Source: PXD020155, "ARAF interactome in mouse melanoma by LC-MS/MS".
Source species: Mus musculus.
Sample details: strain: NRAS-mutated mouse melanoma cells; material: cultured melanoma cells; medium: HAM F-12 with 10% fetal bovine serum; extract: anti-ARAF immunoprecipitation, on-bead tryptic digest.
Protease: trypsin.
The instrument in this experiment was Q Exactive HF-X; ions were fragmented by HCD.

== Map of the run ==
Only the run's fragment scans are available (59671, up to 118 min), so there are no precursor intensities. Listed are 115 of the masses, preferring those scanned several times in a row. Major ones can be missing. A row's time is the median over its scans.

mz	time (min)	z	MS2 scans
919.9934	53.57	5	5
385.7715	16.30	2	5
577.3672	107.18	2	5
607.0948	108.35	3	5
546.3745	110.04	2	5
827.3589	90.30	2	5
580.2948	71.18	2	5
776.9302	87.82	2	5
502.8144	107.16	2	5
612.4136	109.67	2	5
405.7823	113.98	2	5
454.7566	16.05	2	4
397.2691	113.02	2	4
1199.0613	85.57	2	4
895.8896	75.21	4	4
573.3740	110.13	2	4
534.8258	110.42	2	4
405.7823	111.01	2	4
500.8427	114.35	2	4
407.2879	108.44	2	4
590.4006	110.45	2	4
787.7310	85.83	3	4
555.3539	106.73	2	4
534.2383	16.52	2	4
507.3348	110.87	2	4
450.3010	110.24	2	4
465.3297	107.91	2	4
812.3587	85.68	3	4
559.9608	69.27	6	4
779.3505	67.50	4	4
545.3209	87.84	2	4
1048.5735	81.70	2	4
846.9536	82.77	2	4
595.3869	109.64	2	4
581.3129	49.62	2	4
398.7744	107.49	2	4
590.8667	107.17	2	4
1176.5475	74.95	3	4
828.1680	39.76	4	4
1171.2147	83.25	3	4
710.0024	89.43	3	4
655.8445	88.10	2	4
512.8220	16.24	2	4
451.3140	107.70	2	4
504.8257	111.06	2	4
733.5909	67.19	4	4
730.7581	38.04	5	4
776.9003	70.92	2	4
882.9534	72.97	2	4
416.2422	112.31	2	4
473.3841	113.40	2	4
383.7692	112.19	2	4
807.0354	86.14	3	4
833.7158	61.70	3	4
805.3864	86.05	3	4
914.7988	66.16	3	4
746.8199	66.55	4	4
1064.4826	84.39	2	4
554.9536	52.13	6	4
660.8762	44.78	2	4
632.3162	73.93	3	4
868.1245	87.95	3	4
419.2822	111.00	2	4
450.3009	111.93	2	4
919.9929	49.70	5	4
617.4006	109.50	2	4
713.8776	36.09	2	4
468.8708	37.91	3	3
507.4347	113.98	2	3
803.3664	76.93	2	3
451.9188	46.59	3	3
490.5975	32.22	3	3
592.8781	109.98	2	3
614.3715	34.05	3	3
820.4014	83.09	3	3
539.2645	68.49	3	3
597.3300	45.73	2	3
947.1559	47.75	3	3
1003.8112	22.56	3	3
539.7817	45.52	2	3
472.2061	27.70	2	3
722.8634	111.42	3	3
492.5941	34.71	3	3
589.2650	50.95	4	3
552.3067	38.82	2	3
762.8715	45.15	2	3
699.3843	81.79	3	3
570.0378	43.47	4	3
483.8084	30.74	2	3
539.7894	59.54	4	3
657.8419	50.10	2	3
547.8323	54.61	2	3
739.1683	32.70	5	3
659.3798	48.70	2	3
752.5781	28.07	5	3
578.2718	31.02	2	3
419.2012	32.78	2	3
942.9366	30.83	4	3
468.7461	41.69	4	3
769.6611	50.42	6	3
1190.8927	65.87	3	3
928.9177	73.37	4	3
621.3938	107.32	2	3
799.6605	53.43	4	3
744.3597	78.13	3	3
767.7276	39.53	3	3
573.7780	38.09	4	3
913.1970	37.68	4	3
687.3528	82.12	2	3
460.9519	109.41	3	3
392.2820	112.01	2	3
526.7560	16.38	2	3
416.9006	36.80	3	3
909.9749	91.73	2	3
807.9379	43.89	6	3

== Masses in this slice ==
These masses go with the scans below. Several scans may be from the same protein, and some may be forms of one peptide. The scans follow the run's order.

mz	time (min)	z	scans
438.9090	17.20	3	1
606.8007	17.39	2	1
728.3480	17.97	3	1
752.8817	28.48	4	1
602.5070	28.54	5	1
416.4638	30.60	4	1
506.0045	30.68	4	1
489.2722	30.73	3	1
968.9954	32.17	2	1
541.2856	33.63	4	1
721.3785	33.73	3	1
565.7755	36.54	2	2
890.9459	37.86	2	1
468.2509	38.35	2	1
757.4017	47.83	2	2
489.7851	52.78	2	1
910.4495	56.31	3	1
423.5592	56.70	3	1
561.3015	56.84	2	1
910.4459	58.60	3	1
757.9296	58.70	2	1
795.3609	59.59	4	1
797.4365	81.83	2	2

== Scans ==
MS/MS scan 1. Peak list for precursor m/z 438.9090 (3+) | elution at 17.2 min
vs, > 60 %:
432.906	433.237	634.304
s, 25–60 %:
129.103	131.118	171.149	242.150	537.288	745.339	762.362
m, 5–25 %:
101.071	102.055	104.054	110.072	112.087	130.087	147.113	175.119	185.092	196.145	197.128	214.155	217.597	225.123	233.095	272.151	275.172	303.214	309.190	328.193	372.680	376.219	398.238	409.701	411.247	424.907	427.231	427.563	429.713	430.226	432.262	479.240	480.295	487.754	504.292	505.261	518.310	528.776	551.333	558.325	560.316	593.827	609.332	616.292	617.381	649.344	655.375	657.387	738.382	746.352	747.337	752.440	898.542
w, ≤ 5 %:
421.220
Identified fragments: 175.119 [y1] | 303.214 [y2] | 560.316 [y4] | 409.701 [y6^2] | 487.754 [y7^2] | 537.288 [y8^2] | 593.827 [y9^2] | 242.150 [b2] | 272.151 [y4-17^2] | 479.240 [y7-17^2] | 528.776 [y8-17^2] | 225.123 [b2-17] | 480.295 [b4-17] | 609.332 [b5-17] | 738.382 [b6-17] | 101.071 [a1] | 214.155 [a2] | 432.906 [precursor-18^3] | 433.237 [precursor-17^3] | 102.055 [immonium E] | 112.087 [immonium R-17]
Potential peptides:
- QLVREEQEKR (confident)
From: Serine/threonine-protein kinase WNK1 (Wnk1, P83741)

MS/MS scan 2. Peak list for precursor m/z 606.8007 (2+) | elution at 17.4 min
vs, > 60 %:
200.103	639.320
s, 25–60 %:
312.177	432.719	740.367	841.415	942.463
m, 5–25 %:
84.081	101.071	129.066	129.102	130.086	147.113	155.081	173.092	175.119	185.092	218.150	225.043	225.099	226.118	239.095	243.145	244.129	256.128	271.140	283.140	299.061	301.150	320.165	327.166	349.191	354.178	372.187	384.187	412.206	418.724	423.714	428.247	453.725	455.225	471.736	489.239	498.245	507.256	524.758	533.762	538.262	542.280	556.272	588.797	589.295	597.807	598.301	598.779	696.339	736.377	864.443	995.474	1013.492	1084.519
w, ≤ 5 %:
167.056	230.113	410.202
Identified fragments: 175.119 [y1] | 312.177 [y2] | 639.320 [y5] | 740.367 [y6] | 841.415 [y7] | 942.463 [y8] | 471.736 [y8^2] | 1013.492 [y9] | 507.256 [y9^2] | 129.066 [b2] | 200.103 [b3] | 271.140 [b4] | 372.187 [b5] | 412.206 [y7-18^2] | 498.245 [y9-18^2] | 533.762 [y10-18^2] | 354.178 [b5-18] | 455.225 [b6-18] | 556.272 [b7-18] | 101.071 [a2] | 243.145 [a4] | 155.081 [internal-AT-18] | 173.092 [internal-AT] | 226.118 [internal-AAT-18] | 244.129 [internal-AAT]
Potential peptides:
- GAAATTTPTEHR (confident)
From: Serine/threonine-protein kinase WNK1 (Wnk1, P83741)

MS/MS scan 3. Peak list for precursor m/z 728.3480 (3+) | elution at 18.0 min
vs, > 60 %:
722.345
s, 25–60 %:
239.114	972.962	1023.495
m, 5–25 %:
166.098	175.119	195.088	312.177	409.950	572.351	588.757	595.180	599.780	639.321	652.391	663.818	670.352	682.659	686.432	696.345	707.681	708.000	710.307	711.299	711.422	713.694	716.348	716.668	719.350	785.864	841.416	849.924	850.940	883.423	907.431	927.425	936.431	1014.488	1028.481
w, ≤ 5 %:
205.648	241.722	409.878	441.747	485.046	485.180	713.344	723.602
Relative to scan 2, this peptide measures about 970.44 Da heavier. Recurring here: that scan's y1, y2, y5 and y7.
Identified fragments: 175.119 [y1] | 312.177 [y2] | 639.321 [y5] | 841.416 [y7] | 849.924 [y16^2] | 907.431 [y17^2] | 972.962 [y18^2] | 1023.495 [y19^2] | 682.659 [y19^3] | 239.114 [b2] | 485.180 [b4] | 722.345 [b14^2] | 936.431 [b18^2] | 719.350 [y14-18^2] | 1014.488 [y19-18^2] | 713.344 [b14-18^2] | 927.425 [b18-18^2]
Potential peptides:
- HTMDKDSRGAAATTTPTEHR (probable)
From: Serine/threonine-protein kinase WNK1 (Wnk1, P83741)

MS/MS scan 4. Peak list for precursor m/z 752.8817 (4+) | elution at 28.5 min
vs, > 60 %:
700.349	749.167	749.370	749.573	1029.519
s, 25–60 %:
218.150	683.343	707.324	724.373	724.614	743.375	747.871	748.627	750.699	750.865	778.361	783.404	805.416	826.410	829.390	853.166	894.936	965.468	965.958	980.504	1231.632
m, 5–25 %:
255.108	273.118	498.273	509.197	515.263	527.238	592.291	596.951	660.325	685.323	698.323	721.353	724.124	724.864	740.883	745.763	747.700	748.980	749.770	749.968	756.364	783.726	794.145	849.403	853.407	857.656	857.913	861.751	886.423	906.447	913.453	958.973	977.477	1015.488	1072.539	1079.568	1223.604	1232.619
Identified fragments: 218.150 [y2] | 721.353 [y9] | 778.361 [y10] | 700.349 [y16^2] | 829.390 [y18^2] | 965.468 [y21^2] | 724.124 [y30^4] | 683.343 [b6] | 980.504 [b9] | 1079.568 [b10] | 740.883 [b14^2] | 805.416 [b15^2] | 1072.539 [b20^2] | 756.364 [y17-17^2] | 255.108 [b2-17] | 748.627 [precursor-17^4] | 273.118 [internal-SGGA] | 724.373 [y30^4 M+1]
Potential peptides:
- DRPVSQPSLVGSKEEPPPSRSGSGSGGASAK (probable)
From: Serine/threonine-protein kinase WNK1 (Wnk1, P83741)

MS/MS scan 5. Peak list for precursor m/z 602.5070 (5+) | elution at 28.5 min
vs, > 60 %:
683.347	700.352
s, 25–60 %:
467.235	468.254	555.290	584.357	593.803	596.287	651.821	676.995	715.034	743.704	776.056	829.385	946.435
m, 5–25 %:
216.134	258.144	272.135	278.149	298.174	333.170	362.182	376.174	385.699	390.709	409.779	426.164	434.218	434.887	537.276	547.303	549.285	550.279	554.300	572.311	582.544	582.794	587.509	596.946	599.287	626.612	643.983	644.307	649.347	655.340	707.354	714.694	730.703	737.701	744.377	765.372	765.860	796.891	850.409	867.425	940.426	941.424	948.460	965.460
Same neutral mass as scan 4, at another charge and at about the same time. The peaks in common include scan 4's b6, y16^2, y18^2 and y21^2.
Identified fragments: 651.821 [y15^2] | 434.887 [y15^3] | 700.352 [y16^2] | 467.235 [y16^3] | 829.385 [y18^2] | 965.460 [y21^2] | 643.983 [y21^3] | 676.995 [y22^3] | 714.694 [y23^3] | 743.704 [y24^3] | 776.056 [y25^3] | 272.135 [b2] | 468.254 [b4] | 555.290 [b5] | 278.149 [b5^2] | 683.347 [b6] | 390.709 [b7^2] | 867.425 [b8] | 434.218 [b8^2] | 537.276 [b15^3] | 744.377 [b21^3] | 333.170 [b6-18^2] | 850.409 [b8-17] | 796.891 [b15-17^2] | 216.134 [internal-SK] | 258.144 [internal-KE] | 298.174 [internal-PSL] | 715.034 [y23^3 M+1]
Potential peptides:
- DRPVSQPSLVGSKEEPPPSRSGSGSGGASAK (probable)
From: Serine/threonine-protein kinase WNK1 (Wnk1, P83741)

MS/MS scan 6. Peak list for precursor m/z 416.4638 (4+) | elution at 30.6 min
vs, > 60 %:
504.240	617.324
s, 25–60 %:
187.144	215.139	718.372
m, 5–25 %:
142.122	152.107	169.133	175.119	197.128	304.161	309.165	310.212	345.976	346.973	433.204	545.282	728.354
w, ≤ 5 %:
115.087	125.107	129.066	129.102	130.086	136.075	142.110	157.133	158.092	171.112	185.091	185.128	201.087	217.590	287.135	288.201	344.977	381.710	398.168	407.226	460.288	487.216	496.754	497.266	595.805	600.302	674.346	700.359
Identified fragments: 175.119 [y1] | 381.710 [y5^2] | 496.754 [y7^2] | 545.282 [y8^2] | 595.805 [y9^2] | 129.066 [b2] | 158.092 [y1-17]
Potential peptides:
- GAAATTTPTEHRFFR (probable)
From: Serine/threonine-protein kinase WNK1 (Wnk1, P83741)

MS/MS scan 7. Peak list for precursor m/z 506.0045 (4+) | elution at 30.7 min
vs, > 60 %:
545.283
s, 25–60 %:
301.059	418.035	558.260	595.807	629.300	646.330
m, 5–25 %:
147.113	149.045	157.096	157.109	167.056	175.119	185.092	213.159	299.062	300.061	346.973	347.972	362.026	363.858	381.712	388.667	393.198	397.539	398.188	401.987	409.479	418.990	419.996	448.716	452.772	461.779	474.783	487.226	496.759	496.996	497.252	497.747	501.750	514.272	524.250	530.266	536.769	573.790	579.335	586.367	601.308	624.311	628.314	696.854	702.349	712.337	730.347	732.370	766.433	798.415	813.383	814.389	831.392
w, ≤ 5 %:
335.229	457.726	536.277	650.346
Compared with scan 6, this peptide measures about 358.16 Da heavier. Shared peaks include that scan's y1, y5^2, y7^2, y8^2 and y9^2. Shifted by that mass: that scan's b2 to 487.226 (b5 here).
Identified fragments: 175.119 [y1] | 381.712 [y5^2] | 496.759 [y7^2] | 545.283 [y8^2] | 363.858 [y8^3] | 595.807 [y9^2] | 397.539 [y9^3] | 646.330 [y10^2] | 696.854 [y11^2] | 732.370 [y12^2] | 487.226 [b5] | 558.260 [b6] | 629.300 [b7] | 730.347 [b8] | 831.392 [b9] | 157.109 [y1-18] | 536.277 [y8-18^2] | 536.769 [y8-17^2] | 712.337 [b8-18] | 813.383 [b9-18] | 530.266 [a6] | 601.308 [a7] | 702.349 [a8] | 501.750 [precursor-17^4] | 814.389 [b9-18 M+1]
Potential peptides:
- DSRGAAATTTPTEHRFFR (confident)
From: Serine/threonine-protein kinase WNK1 (Wnk1, P83741)

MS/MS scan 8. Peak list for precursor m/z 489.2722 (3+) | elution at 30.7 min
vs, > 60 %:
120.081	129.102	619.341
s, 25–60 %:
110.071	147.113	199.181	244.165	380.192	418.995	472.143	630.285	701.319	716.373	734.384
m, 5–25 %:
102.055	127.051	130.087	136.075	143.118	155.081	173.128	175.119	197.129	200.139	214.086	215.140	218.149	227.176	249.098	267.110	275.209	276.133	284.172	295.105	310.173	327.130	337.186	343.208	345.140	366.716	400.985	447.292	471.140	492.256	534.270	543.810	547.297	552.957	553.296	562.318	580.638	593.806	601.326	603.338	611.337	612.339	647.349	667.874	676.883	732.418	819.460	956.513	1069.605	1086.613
Identified fragments: 147.113 [y1] | 275.209 [y2] | 447.292 [y4] | 562.318 [y5] | 619.341 [y6] | 310.173 [y6^2] | 732.418 [y7] | 366.716 [y7^2] | 819.460 [y8] | 1086.613 [y11] | 543.810 [y11^2] | 612.339 [y12^2] | 380.192 [b3] | 534.270 [b5] | 647.349 [b6] | 734.384 [b7] | 129.102 [y1-18] | 130.087 [y1-17] | 601.326 [y6-18] | 603.338 [y12-18^2] | 716.373 [b7-18] | 215.140 [a2] | 155.081 [internal-PG] | 200.139 [internal-AK] | 249.098 [internal-EH-18] | 267.110 [internal-EH] | 345.140 [internal-GDTA] | 102.055 [immonium E] | 110.071 [immonium H]
Potential peptides:
- IEHPGLSIGDTAKK (confident)
From: High mobility group protein B2 (Hmgb2, P30681)

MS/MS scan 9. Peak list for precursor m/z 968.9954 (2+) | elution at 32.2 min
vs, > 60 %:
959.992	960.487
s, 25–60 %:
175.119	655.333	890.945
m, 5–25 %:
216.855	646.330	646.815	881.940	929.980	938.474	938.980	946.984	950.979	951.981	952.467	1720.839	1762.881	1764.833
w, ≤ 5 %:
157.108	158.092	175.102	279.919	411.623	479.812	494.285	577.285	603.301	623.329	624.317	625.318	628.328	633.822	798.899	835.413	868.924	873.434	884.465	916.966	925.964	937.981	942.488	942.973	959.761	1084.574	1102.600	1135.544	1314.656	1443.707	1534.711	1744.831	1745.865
Identified fragments: 175.119 [y1] | 494.285 [y3] | 623.329 [y4] | 655.333 [y11^2] | 628.328 [b7] | 1084.574 [b12] | 1314.656 [b14] | 1443.707 [b15] | 1762.881 [b17] | 881.940 [b17^2] | 157.108 [y1-18] | 158.092 [y1-17] | 835.413 [y6-18] | 603.301 [y10-17^2] | 646.330 [y11-18^2] | 646.815 [y11-17^2] | 873.434 [b17-17^2] | 959.992 [precursor-18^2] | 960.487 [precursor-17^2]
Potential peptides:
- LGATVADSGVGRTEEYRR (probable)
From: Serine/threonine-protein kinase WNK1 (Wnk1, P83741)

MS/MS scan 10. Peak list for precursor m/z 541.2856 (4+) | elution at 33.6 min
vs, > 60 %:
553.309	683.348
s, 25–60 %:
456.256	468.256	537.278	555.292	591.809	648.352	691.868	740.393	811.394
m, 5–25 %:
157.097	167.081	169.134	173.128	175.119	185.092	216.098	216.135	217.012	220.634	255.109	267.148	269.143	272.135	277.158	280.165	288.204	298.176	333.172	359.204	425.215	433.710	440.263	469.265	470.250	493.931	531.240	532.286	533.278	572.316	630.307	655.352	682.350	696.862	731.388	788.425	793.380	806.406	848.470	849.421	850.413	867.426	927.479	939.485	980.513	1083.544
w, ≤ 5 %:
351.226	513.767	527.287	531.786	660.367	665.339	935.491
Compared with scan 4, this peptide measures about 846.38 Da lighter. Recurring here: scan 4's b6 and b9. Moved by the same mass, divided by the ion's charge: that scan's y16^2 to 277.158 (y5^2 here).
Identified fragments: 175.119 [y1] | 359.204 [y3] | 456.256 [y4] | 553.309 [y5] | 277.158 [y5^2] | 682.350 [y6] | 811.394 [y7] | 939.485 [y8] | 470.250 [y8^2] | 513.767 [y9^2] | 1083.544 [y10] | 591.809 [y11^2] | 648.352 [y12^2] | 691.868 [y13^2] | 740.393 [y14^2] | 493.931 [y14^3] | 272.135 [b2] | 468.256 [b4] | 555.292 [b5] | 683.348 [b6] | 867.426 [b8] | 980.513 [b9] | 537.278 [b15^3] | 793.380 [y7-18] | 731.388 [y14-18^2] | 255.109 [b2-17] | 269.143 [b5-18^2] | 665.339 [b6-18] | 333.172 [b6-18^2] | 849.421 [b8-18] | 850.413 [b8-17] | 425.215 [b8-18^2] | 531.786 [b10-17^2] | 440.263 [a4] | 655.352 [a6] | 157.097 [internal-VG] | 167.081 [internal-PS-18] | 185.092 [internal-PS] | 216.098 [internal-SQ] | 216.135 [internal-SK] | 280.165 [internal-PSL-18] | 298.176 [internal-PSL] | 532.286 [b10-17^2 M+1]
Potential peptides:
- DRPVSQPSLVGSKEEPPPSR (confident)
From: Serine/threonine-protein kinase WNK1 (Wnk1, P83741)

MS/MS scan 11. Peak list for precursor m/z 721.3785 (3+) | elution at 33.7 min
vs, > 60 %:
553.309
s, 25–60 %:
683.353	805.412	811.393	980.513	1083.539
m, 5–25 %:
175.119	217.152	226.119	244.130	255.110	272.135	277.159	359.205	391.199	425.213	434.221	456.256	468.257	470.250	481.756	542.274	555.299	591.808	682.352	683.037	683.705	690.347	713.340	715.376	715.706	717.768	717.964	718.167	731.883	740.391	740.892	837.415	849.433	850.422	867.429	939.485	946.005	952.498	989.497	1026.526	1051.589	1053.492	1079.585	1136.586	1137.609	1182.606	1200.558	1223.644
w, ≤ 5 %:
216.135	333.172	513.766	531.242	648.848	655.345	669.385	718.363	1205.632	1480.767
Same neutral mass as scan 10, at another charge and at about the same time. Shared peaks include that scan's y6, y7, y8, y8^2, y9^2, y10, y11^2 and y14^2.
Identified fragments: 175.119 [y1] | 359.205 [y3] | 456.256 [y4] | 553.309 [y5] | 277.159 [y5^2] | 682.352 [y6] | 811.393 [y7] | 939.485 [y8] | 470.250 [y8^2] | 1026.526 [y9] | 513.766 [y9^2] | 1083.539 [y10] | 542.274 [y10^2] | 1182.606 [y11] | 591.808 [y11^2] | 740.391 [y14^2] | 946.005 [y18^2] | 683.037 [y19^3] | 272.135 [b2] | 468.257 [b4] | 555.299 [b5] | 683.353 [b6] | 867.429 [b8] | 434.221 [b8^2] | 980.513 [b9] | 1079.585 [b10] | 1136.586 [b11] | 1223.644 [b12] | 1480.767 [b14] | 740.892 [b14^2] | 805.412 [b15^2] | 255.110 [b2-17] | 226.119 [b4-17^2] | 333.172 [b6-18^2] | 849.433 [b8-18] | 850.422 [b8-17] | 425.213 [b8-18^2] | 481.756 [b9-18^2] | 1205.632 [b12-18] | 731.883 [b14-18^2] | 1051.589 [a10] | 715.376 [precursor-18^3] | 715.706 [precursor-17^3] | 216.135 [internal-SK]
Potential peptides:
- DRPVSQPSLVGSKEEPPPSR (confident)
From: Serine/threonine-protein kinase WNK1 (Wnk1, P83741)
Likely interfering peptide: DKFTDSAIAM(ox)NSK/2 at m/z 722.34, with 244.130 [b2] | 391.199 [b3] | 837.415 [y8] | 1053.492 [y10] | 1200.558 [y11]

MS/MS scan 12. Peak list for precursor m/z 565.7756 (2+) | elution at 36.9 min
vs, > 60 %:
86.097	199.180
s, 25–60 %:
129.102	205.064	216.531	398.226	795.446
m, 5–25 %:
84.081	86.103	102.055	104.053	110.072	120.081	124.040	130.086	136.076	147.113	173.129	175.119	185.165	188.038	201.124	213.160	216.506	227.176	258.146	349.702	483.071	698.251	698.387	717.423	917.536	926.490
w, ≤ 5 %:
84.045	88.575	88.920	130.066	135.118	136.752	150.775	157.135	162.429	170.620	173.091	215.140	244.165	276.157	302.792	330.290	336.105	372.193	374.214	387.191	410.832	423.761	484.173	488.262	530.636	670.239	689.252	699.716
Identified fragments: 175.119 [y1] | 374.214 [y3] | 488.262 [y4] | 698.387 [y6] | 349.702 [y6^2] | 795.446 [y7] | 398.226 [y7^2] | 926.490 [y8] | 205.064 [b2] | 336.105 [b3] | 84.045 [immonium Q-17] | 86.097 [immonium L/I] | 104.053 [immonium M]
Potential peptides:
- GM(ox)MPPLNAQR (confident)
From: a variant or close relative of Myocyte-specific enhancer factor 2A (Mef2a, Q60929)

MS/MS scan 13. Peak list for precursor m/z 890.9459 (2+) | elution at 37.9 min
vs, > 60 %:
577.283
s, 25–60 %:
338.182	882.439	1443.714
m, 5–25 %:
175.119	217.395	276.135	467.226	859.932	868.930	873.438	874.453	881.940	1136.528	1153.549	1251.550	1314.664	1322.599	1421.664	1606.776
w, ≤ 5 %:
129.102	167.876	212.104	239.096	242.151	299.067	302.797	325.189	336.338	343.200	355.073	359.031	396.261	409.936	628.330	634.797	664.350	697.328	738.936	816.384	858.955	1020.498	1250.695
Against scan 9, this peptide measures about 156.10 Da lighter. Recurring here: scan 9's b7, b14, b15 and y1. Shifted by that mass, divided by the ion's charge: that scan's b17 to 1606.776 (b16 here), y3 to 338.182 (y2 here), y4 to 467.226 (y3 here), y11^2 to 577.283 (y10^2 here).
Identified fragments: 175.119 [y1] | 338.182 [y2] | 467.226 [y3] | 1153.549 [y10] | 577.283 [y10^2] | 634.797 [y11^2] | 242.151 [b3] | 343.200 [b4] | 628.330 [b7] | 1314.664 [b14] | 1443.714 [b15] | 1606.776 [b16] | 1136.528 [y10-17] | 1251.550 [y11-17] | 1322.599 [y12-17] | 1421.664 [y13-17] | 325.189 [b4-18] | 881.940 [precursor-18^2] | 882.439 [precursor-17^2]
Potential peptides:
- LGATVADSGVGRTEEYR (confident)
From: Serine/threonine-protein kinase WNK1 (Wnk1, P83741)

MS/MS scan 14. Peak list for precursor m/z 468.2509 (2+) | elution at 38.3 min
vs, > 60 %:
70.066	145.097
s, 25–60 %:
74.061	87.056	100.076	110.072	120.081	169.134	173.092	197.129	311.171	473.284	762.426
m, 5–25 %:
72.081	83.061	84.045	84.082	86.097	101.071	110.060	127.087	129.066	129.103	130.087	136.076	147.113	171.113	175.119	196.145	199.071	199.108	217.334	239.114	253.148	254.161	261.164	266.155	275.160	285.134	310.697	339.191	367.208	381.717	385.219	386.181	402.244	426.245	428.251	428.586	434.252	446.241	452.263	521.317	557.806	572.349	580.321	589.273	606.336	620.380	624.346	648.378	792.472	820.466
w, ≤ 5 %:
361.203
Identified fragments: 175.119 [y1] | 402.244 [y3] | 473.284 [y4] | 572.349 [y5] | 385.219 [y3-17] | 199.071 [b2-18] | 72.081 [immonium V] | 84.045 [immonium E-18] | 101.071 [immonium Q] | 120.081 [immonium F]
Potential peptides:
- ESFVAQVR (probable)
From: Serine/threonine-protein kinase WNK1 (Wnk1, P83741)

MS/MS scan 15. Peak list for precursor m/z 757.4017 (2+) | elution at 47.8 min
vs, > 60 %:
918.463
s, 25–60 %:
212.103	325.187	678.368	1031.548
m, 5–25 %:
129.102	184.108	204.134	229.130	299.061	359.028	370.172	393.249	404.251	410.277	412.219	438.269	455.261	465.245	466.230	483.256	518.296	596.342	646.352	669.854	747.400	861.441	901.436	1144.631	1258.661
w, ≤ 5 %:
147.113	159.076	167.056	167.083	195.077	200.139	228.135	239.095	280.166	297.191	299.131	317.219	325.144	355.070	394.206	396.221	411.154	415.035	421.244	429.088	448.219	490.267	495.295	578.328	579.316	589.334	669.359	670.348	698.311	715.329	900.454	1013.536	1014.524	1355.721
Identified fragments: 147.113 [y1] | 204.134 [y2] | 317.219 [y3] | 404.251 [y4] | 518.296 [y5] | 589.334 [y6] | 646.352 [y7] | 747.400 [y8] | 861.441 [y9] | 918.463 [y10] | 1031.548 [y11] | 1144.631 [y12] | 1355.721 [y14] | 678.368 [y14^2] | 159.076 [b2] | 370.172 [b4] | 483.256 [b5] | 596.342 [b6] | 129.102 [y1-18] | 900.454 [y10-18] | 901.436 [y10-17] | 1013.536 [y11-18] | 1014.524 [y11-17] | 669.359 [y14-18^2] | 669.854 [y14-17^2] | 465.245 [b5-18] | 466.230 [b5-17] | 578.328 [b6-18] | 579.316 [b6-17] | 228.135 [a3] | 455.261 [a5] | 184.108 [internal-PN-28] | 212.103 [internal-PN] | 325.187 [internal-PNL] | 412.219 [internal-SPNL] | 438.269 [internal-PNLI] | 495.295 [internal-PNLIG]
Potential peptides:
- ASPNLIGNTGANSLGK (confident)
From: Myocyte-specific enhancer factor 2A (Mef2a, Q60929)

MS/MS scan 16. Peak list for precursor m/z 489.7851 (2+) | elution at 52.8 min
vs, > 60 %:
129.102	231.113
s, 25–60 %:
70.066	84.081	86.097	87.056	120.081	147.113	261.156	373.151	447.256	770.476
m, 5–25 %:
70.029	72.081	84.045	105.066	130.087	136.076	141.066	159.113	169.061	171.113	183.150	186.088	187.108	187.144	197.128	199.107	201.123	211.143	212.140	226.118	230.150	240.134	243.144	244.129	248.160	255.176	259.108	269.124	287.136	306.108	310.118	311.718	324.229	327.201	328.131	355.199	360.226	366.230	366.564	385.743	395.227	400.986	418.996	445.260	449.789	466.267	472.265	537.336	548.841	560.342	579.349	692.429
Identified fragments: 147.113 [y1] | 248.160 [y2] | 395.227 [y3] | 466.267 [y4] | 579.349 [y5] | 692.429 [y6] | 186.088 [b2] | 287.136 [b3] | 129.102 [y1-18] | 130.087 [y1-17] | 230.150 [y2-18] | 445.260 [y8-18^2] | 169.061 [b2-17] | 269.124 [b3-18] | 84.081 [immonium K-17] | 86.097 [immonium L/I] | 87.056 [immonium N] | 120.081 [immonium F]
Potential peptides:
- ANTLIAFTK (confident)
From: Mediator of RNA polymerase II transcription subunit 14 (Med14, A2ABV5)

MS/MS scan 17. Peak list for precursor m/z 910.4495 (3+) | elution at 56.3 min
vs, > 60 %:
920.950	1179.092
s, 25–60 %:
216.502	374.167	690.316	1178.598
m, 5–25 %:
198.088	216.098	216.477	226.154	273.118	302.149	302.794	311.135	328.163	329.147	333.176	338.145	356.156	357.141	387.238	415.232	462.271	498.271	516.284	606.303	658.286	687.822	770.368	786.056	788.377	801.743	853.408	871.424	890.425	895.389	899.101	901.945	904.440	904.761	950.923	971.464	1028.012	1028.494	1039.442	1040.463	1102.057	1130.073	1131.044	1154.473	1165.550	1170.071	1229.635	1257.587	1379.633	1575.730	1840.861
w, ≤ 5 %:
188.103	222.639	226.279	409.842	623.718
Identified fragments: 333.176 [y3] | 606.303 [y6] | 895.389 [y9] | 1039.442 [y11] | 1154.473 [y12] | 1379.633 [y14] | 690.316 [y14^2] | 1575.730 [y16] | 788.377 [y16^2] | 1840.861 [y19] | 920.950 [y19^2] | 971.464 [y20^2] | 1028.012 [y21^2] | 1130.073 [y23^2] | 1178.598 [y24^2] | 216.098 [b2] | 273.118 [b3] | 374.167 [b4] | 1170.071 [y24-17^2] | 198.088 [b2-18] | 356.156 [b4-18] | 357.141 [b4-17] | 658.286 [b7-17] | 770.368 [b8-18] | 871.424 [b9-18] | 188.103 [a2] | 904.440 [precursor-18^3] | 904.761 [precursor-17^3] | 226.154 [internal-PK] | 302.149 [internal-PGF] | 415.232 [internal-PGFL] | 462.271 [internal-PPAPV] | 516.284 [internal-PGFLT] | 1179.092 [y24^2 M+1]
Potential peptides:
- QSGTPGFLTPPAPVPKN(deam)GSSSDSSVGEK (confident)
From: Serine/threonine-protein kinase WNK1 (Wnk1, P83741)

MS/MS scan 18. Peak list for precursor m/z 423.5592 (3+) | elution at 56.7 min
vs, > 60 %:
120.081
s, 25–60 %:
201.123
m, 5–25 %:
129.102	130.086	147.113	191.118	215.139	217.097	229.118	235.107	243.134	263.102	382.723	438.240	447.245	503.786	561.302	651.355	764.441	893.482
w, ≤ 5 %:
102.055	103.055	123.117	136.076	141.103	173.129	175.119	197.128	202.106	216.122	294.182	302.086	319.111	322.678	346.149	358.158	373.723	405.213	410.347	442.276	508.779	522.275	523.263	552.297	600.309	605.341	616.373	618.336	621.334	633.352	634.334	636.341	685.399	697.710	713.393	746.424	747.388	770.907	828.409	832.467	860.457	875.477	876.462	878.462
Identified fragments: 147.113 [y1] | 294.182 [y2] | 438.240 [y4] | 651.355 [y6] | 764.441 [y7] | 382.723 [y7^2] | 893.482 [y8] | 447.245 [y8^2] | 503.786 [y9^2] | 561.302 [y10^2] | 263.102 [b2] | 129.102 [y1-18] | 130.086 [y1-17] | 633.352 [y6-18] | 634.334 [y6-17] | 746.424 [y7-18] | 373.723 [y7-18^2] | 875.477 [y8-18] | 876.462 [y8-17] | 552.297 [y10-18^2] | 600.309 [b5-18] | 235.107 [a2] | 201.123 [internal-DI-28] | 215.139 [internal-IE-28] | 229.118 [internal-DI] | 243.134 [internal-IE] | 358.158 [internal-DIE] | 102.055 [immonium E] | 120.081 [immonium F]
Potential peptides:
- FDIEIGRGSFK (possible)
- FDIELGRGSFK (possible)
I/L variants: identical fragment masses.
From: Serine/threonine-protein kinase WNK1 (Wnk1, P83741) (or a close relative)

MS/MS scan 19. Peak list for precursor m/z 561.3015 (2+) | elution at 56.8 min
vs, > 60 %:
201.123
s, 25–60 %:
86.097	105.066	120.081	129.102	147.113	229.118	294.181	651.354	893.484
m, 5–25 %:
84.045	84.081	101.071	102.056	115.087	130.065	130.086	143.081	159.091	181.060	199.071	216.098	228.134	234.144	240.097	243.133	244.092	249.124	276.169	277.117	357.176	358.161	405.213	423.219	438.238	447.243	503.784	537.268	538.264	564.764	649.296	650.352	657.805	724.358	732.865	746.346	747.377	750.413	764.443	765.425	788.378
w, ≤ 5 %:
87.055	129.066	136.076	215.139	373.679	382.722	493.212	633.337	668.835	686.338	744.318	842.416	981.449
Identified fragments: 147.113 [y1] | 294.181 [y2] | 438.238 [y4] | 651.354 [y6] | 764.443 [y7] | 382.722 [y7^2] | 893.484 [y8] | 447.243 [y8^2] | 503.784 [y9^2] | 229.118 [b2] | 358.161 [b3] | 129.102 [y1-18] | 130.086 [y1-17] | 276.169 [y2-18] | 633.337 [y6-18] | 724.358 [b7-17] | 201.123 [a2] | 215.139 [internal-IE-28] | 243.133 [internal-IE] | 84.045 [immonium E-18] | 84.081 [immonium K-17] | 86.097 [immonium L/I] | 102.056 [immonium E] | 120.081 [immonium F]
Potential peptides:
- DIEIGRGSFK (confident)
From: Serine/threonine-protein kinase WNK1 (Wnk1, P83741) (or a close relative)

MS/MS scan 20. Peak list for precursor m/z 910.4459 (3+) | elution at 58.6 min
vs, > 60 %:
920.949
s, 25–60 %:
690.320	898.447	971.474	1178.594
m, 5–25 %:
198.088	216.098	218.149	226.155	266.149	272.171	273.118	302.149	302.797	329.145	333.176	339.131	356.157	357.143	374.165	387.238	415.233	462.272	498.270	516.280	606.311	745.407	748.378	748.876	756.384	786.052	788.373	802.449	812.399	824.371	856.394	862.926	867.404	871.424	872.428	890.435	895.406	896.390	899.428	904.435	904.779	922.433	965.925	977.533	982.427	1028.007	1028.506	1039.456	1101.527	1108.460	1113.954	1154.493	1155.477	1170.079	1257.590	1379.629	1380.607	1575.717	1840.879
The same precursor as scan 17, but 2 min later. The peaks in common include that scan's y14, y14^2, y16^2, y19, y19^2, y20^2, y21^2 and y24^2.
Identified fragments: 333.176 [y3] | 606.311 [y6] | 895.406 [y9] | 982.427 [y10] | 1039.456 [y11] | 1154.493 [y12] | 1379.629 [y14] | 690.320 [y14^2] | 788.373 [y16^2] | 872.428 [y18^2] | 1840.879 [y19] | 920.949 [y19^2] | 971.474 [y20^2] | 1028.007 [y21^2] | 1178.594 [y24^2] | 216.098 [b2] | 273.118 [b3] | 374.165 [b4] | 1170.079 [y24-17^2] | 198.088 [b2-18] | 356.157 [b4-18] | 357.143 [b4-17] | 871.424 [b9-18] | 904.435 [precursor-18^3] | 904.779 [precursor-17^3] | 226.155 [internal-PK] | 266.149 [internal-PPA] | 302.149 [internal-PGF] | 415.233 [internal-PGFL] | 462.272 [internal-PPAPV] | 516.280 [internal-PGFLT] | 1028.506 [y21^2 M+1]
Potential peptides:
- QSGTPGFLTPPAPVPKN(deam)GSSSDSSVGEK (confident)
From: Serine/threonine-protein kinase WNK1 (Wnk1, P83741)

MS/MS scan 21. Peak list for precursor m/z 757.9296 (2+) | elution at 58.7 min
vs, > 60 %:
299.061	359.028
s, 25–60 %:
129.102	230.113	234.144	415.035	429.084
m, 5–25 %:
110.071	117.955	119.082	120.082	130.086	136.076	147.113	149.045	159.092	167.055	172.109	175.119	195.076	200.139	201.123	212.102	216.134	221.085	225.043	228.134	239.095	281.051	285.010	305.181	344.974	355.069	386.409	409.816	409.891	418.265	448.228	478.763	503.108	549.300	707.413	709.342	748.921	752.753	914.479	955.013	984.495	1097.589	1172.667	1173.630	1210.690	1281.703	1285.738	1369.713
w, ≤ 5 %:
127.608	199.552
Identified fragments: 147.113 [y1] | 234.144 [y2] | 305.181 [y3] | 418.265 [y4] | 1172.667 [y11] | 1285.738 [y12] | 707.413 [y13^2] | 230.113 [b2] | 984.495 [b9] | 1097.589 [b10] | 549.300 [b10^2] | 1210.690 [b11] | 1281.703 [b12] | 129.102 [y1-18] | 130.086 [y1-17] | 216.134 [y2-18] | 212.102 [b2-18] | 748.921 [precursor-18^2]
Potential peptides:
- TQLDEARGLLLASK (confident)
From: E3 ubiquitin-protein ligase BRE1B (Rnf40, Q3U319)

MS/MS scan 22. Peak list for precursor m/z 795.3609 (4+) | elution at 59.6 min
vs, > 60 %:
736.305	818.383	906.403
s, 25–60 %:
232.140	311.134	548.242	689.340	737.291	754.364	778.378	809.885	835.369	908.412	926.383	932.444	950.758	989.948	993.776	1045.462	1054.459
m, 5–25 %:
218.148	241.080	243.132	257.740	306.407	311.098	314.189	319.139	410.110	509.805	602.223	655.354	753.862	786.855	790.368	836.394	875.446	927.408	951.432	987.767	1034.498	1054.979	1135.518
Identified fragments: 232.140 [y2] | 548.242 [y5] | 736.305 [y7] | 835.369 [y8] | 906.403 [y9] | 1034.498 [y10] | 689.340 [y13^2] | 753.862 [y14^2] | 818.383 [y15^2] | 932.444 [y17^2] | 989.948 [y18^2] | 950.758 [y25^3] | 1045.462 [y19-17^2] | 311.134 [b3-18] | 926.383 [b8-18] | 1054.459 [b9-18] | 243.132 [internal-IE] | 754.364 [y14^2 M+1]
Potential peptides:
- EAQEDRSQQQDDIEELETKAVGMSNDGR (probable)
From: Serine/threonine-protein kinase WNK1 (Wnk1, P83741)

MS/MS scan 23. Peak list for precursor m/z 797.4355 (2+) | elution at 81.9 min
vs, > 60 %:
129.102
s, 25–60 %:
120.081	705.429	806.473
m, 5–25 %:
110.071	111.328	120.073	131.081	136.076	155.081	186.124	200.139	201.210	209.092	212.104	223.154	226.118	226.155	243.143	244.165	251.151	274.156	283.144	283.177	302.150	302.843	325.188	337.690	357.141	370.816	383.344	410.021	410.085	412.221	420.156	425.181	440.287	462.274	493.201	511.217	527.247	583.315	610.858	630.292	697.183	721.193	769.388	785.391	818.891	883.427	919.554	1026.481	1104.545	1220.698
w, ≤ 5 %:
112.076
Compared with scan 20, the neutral mass is about 1135.46 Da lighter. Moved by the same mass, divided by the ion's charge: scan 20's y14 to 244.165 (y2 here), y19 to 705.429 (y7 here), y24^2 to 610.858 (y12^2 here).
Identified fragments: 244.165 [y2] | 440.287 [y4] | 705.429 [y7] | 806.473 [y8] | 919.554 [y9] | 1220.698 [y12] | 610.858 [y12^2] | 129.102 [y1-18] | 226.155 [y2-18] | 357.141 [b4-17] | 511.217 [b6-17] | 302.150 [internal-PGF] | 462.274 [internal-PPAPV] | 120.081 [immonium F]
Potential peptides:
- QSGTPGFLTPPAPVPK (probable)
From: Serine/threonine-protein kinase WNK1 (Wnk1, P83741)

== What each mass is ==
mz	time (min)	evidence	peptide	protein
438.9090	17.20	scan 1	QLVREEQEKR	Wnk1
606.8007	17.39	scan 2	GAAATTTPTEHR	Wnk1
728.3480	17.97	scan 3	HTMDKDSRGAAATTTPTEHR	Wnk1
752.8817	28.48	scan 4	DRPVSQPSLVGSKEEPPPSRSGSGSGGASAK	Wnk1
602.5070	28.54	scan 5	DRPVSQPSLVGSKEEPPPSRSGSGSGGASAK	Wnk1
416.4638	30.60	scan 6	GAAATTTPTEHRFFR	Wnk1
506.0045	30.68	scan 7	DSRGAAATTTPTEHRFFR	Wnk1
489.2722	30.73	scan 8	IEHPGLSIGDTAKK	Hmgb2
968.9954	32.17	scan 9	LGATVADSGVGRTEEYRR	Wnk1
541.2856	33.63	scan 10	DRPVSQPSLVGSKEEPPPSR	Wnk1
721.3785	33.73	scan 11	DRPVSQPSLVGSKEEPPPSR	Wnk1
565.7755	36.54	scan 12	GM(ox)MPPLNAQR	a variant or close relative of Mef2a
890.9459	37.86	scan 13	LGATVADSGVGRTEEYR	Wnk1
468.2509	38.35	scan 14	ESFVAQVR	Wnk1
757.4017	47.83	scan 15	ASPNLIGNTGANSLGK	Mef2a
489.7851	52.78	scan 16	ANTLIAFTK	Med14
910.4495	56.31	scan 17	QSGTPGFLTPPAPVPKN(deam)GSSSDSSVGEK	Wnk1
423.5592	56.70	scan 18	FDIEIGRGSFK (I or L uncertain)	Wnk1 (or a close relative)
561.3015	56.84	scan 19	DIEIGRGSFK	Wnk1 (or a close relative)
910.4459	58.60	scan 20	QSGTPGFLTPPAPVPKN(deam)GSSSDSSVGEK	Wnk1
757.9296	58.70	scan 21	TQLDEARGLLLASK	Rnf40
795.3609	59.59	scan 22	EAQEDRSQQQDDIEELETKAVGMSNDGR	Wnk1
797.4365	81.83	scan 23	QSGTPGFLTPPAPVPK	Wnk1

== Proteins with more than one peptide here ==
- Scans 1, 2, 3, 4, 5, 6, 7, 9, 10, 11, 13, 14, 17, 18, 19, 20, 22 and 23: 15 peptides of Serine/threonine-protein kinase WNK1 (Wnk1, P83741). These scans cover residues 9-54, 57-79, 161-219, 223-233, 573-582 and 1170-1177 of its 2377 residues. 2 of the peptides could also come from a close relative.
- Scans 12 and 15: 2 peptides of Myocyte-specific enhancer factor 2A (Mef2a, Q60929) or of its close relatives.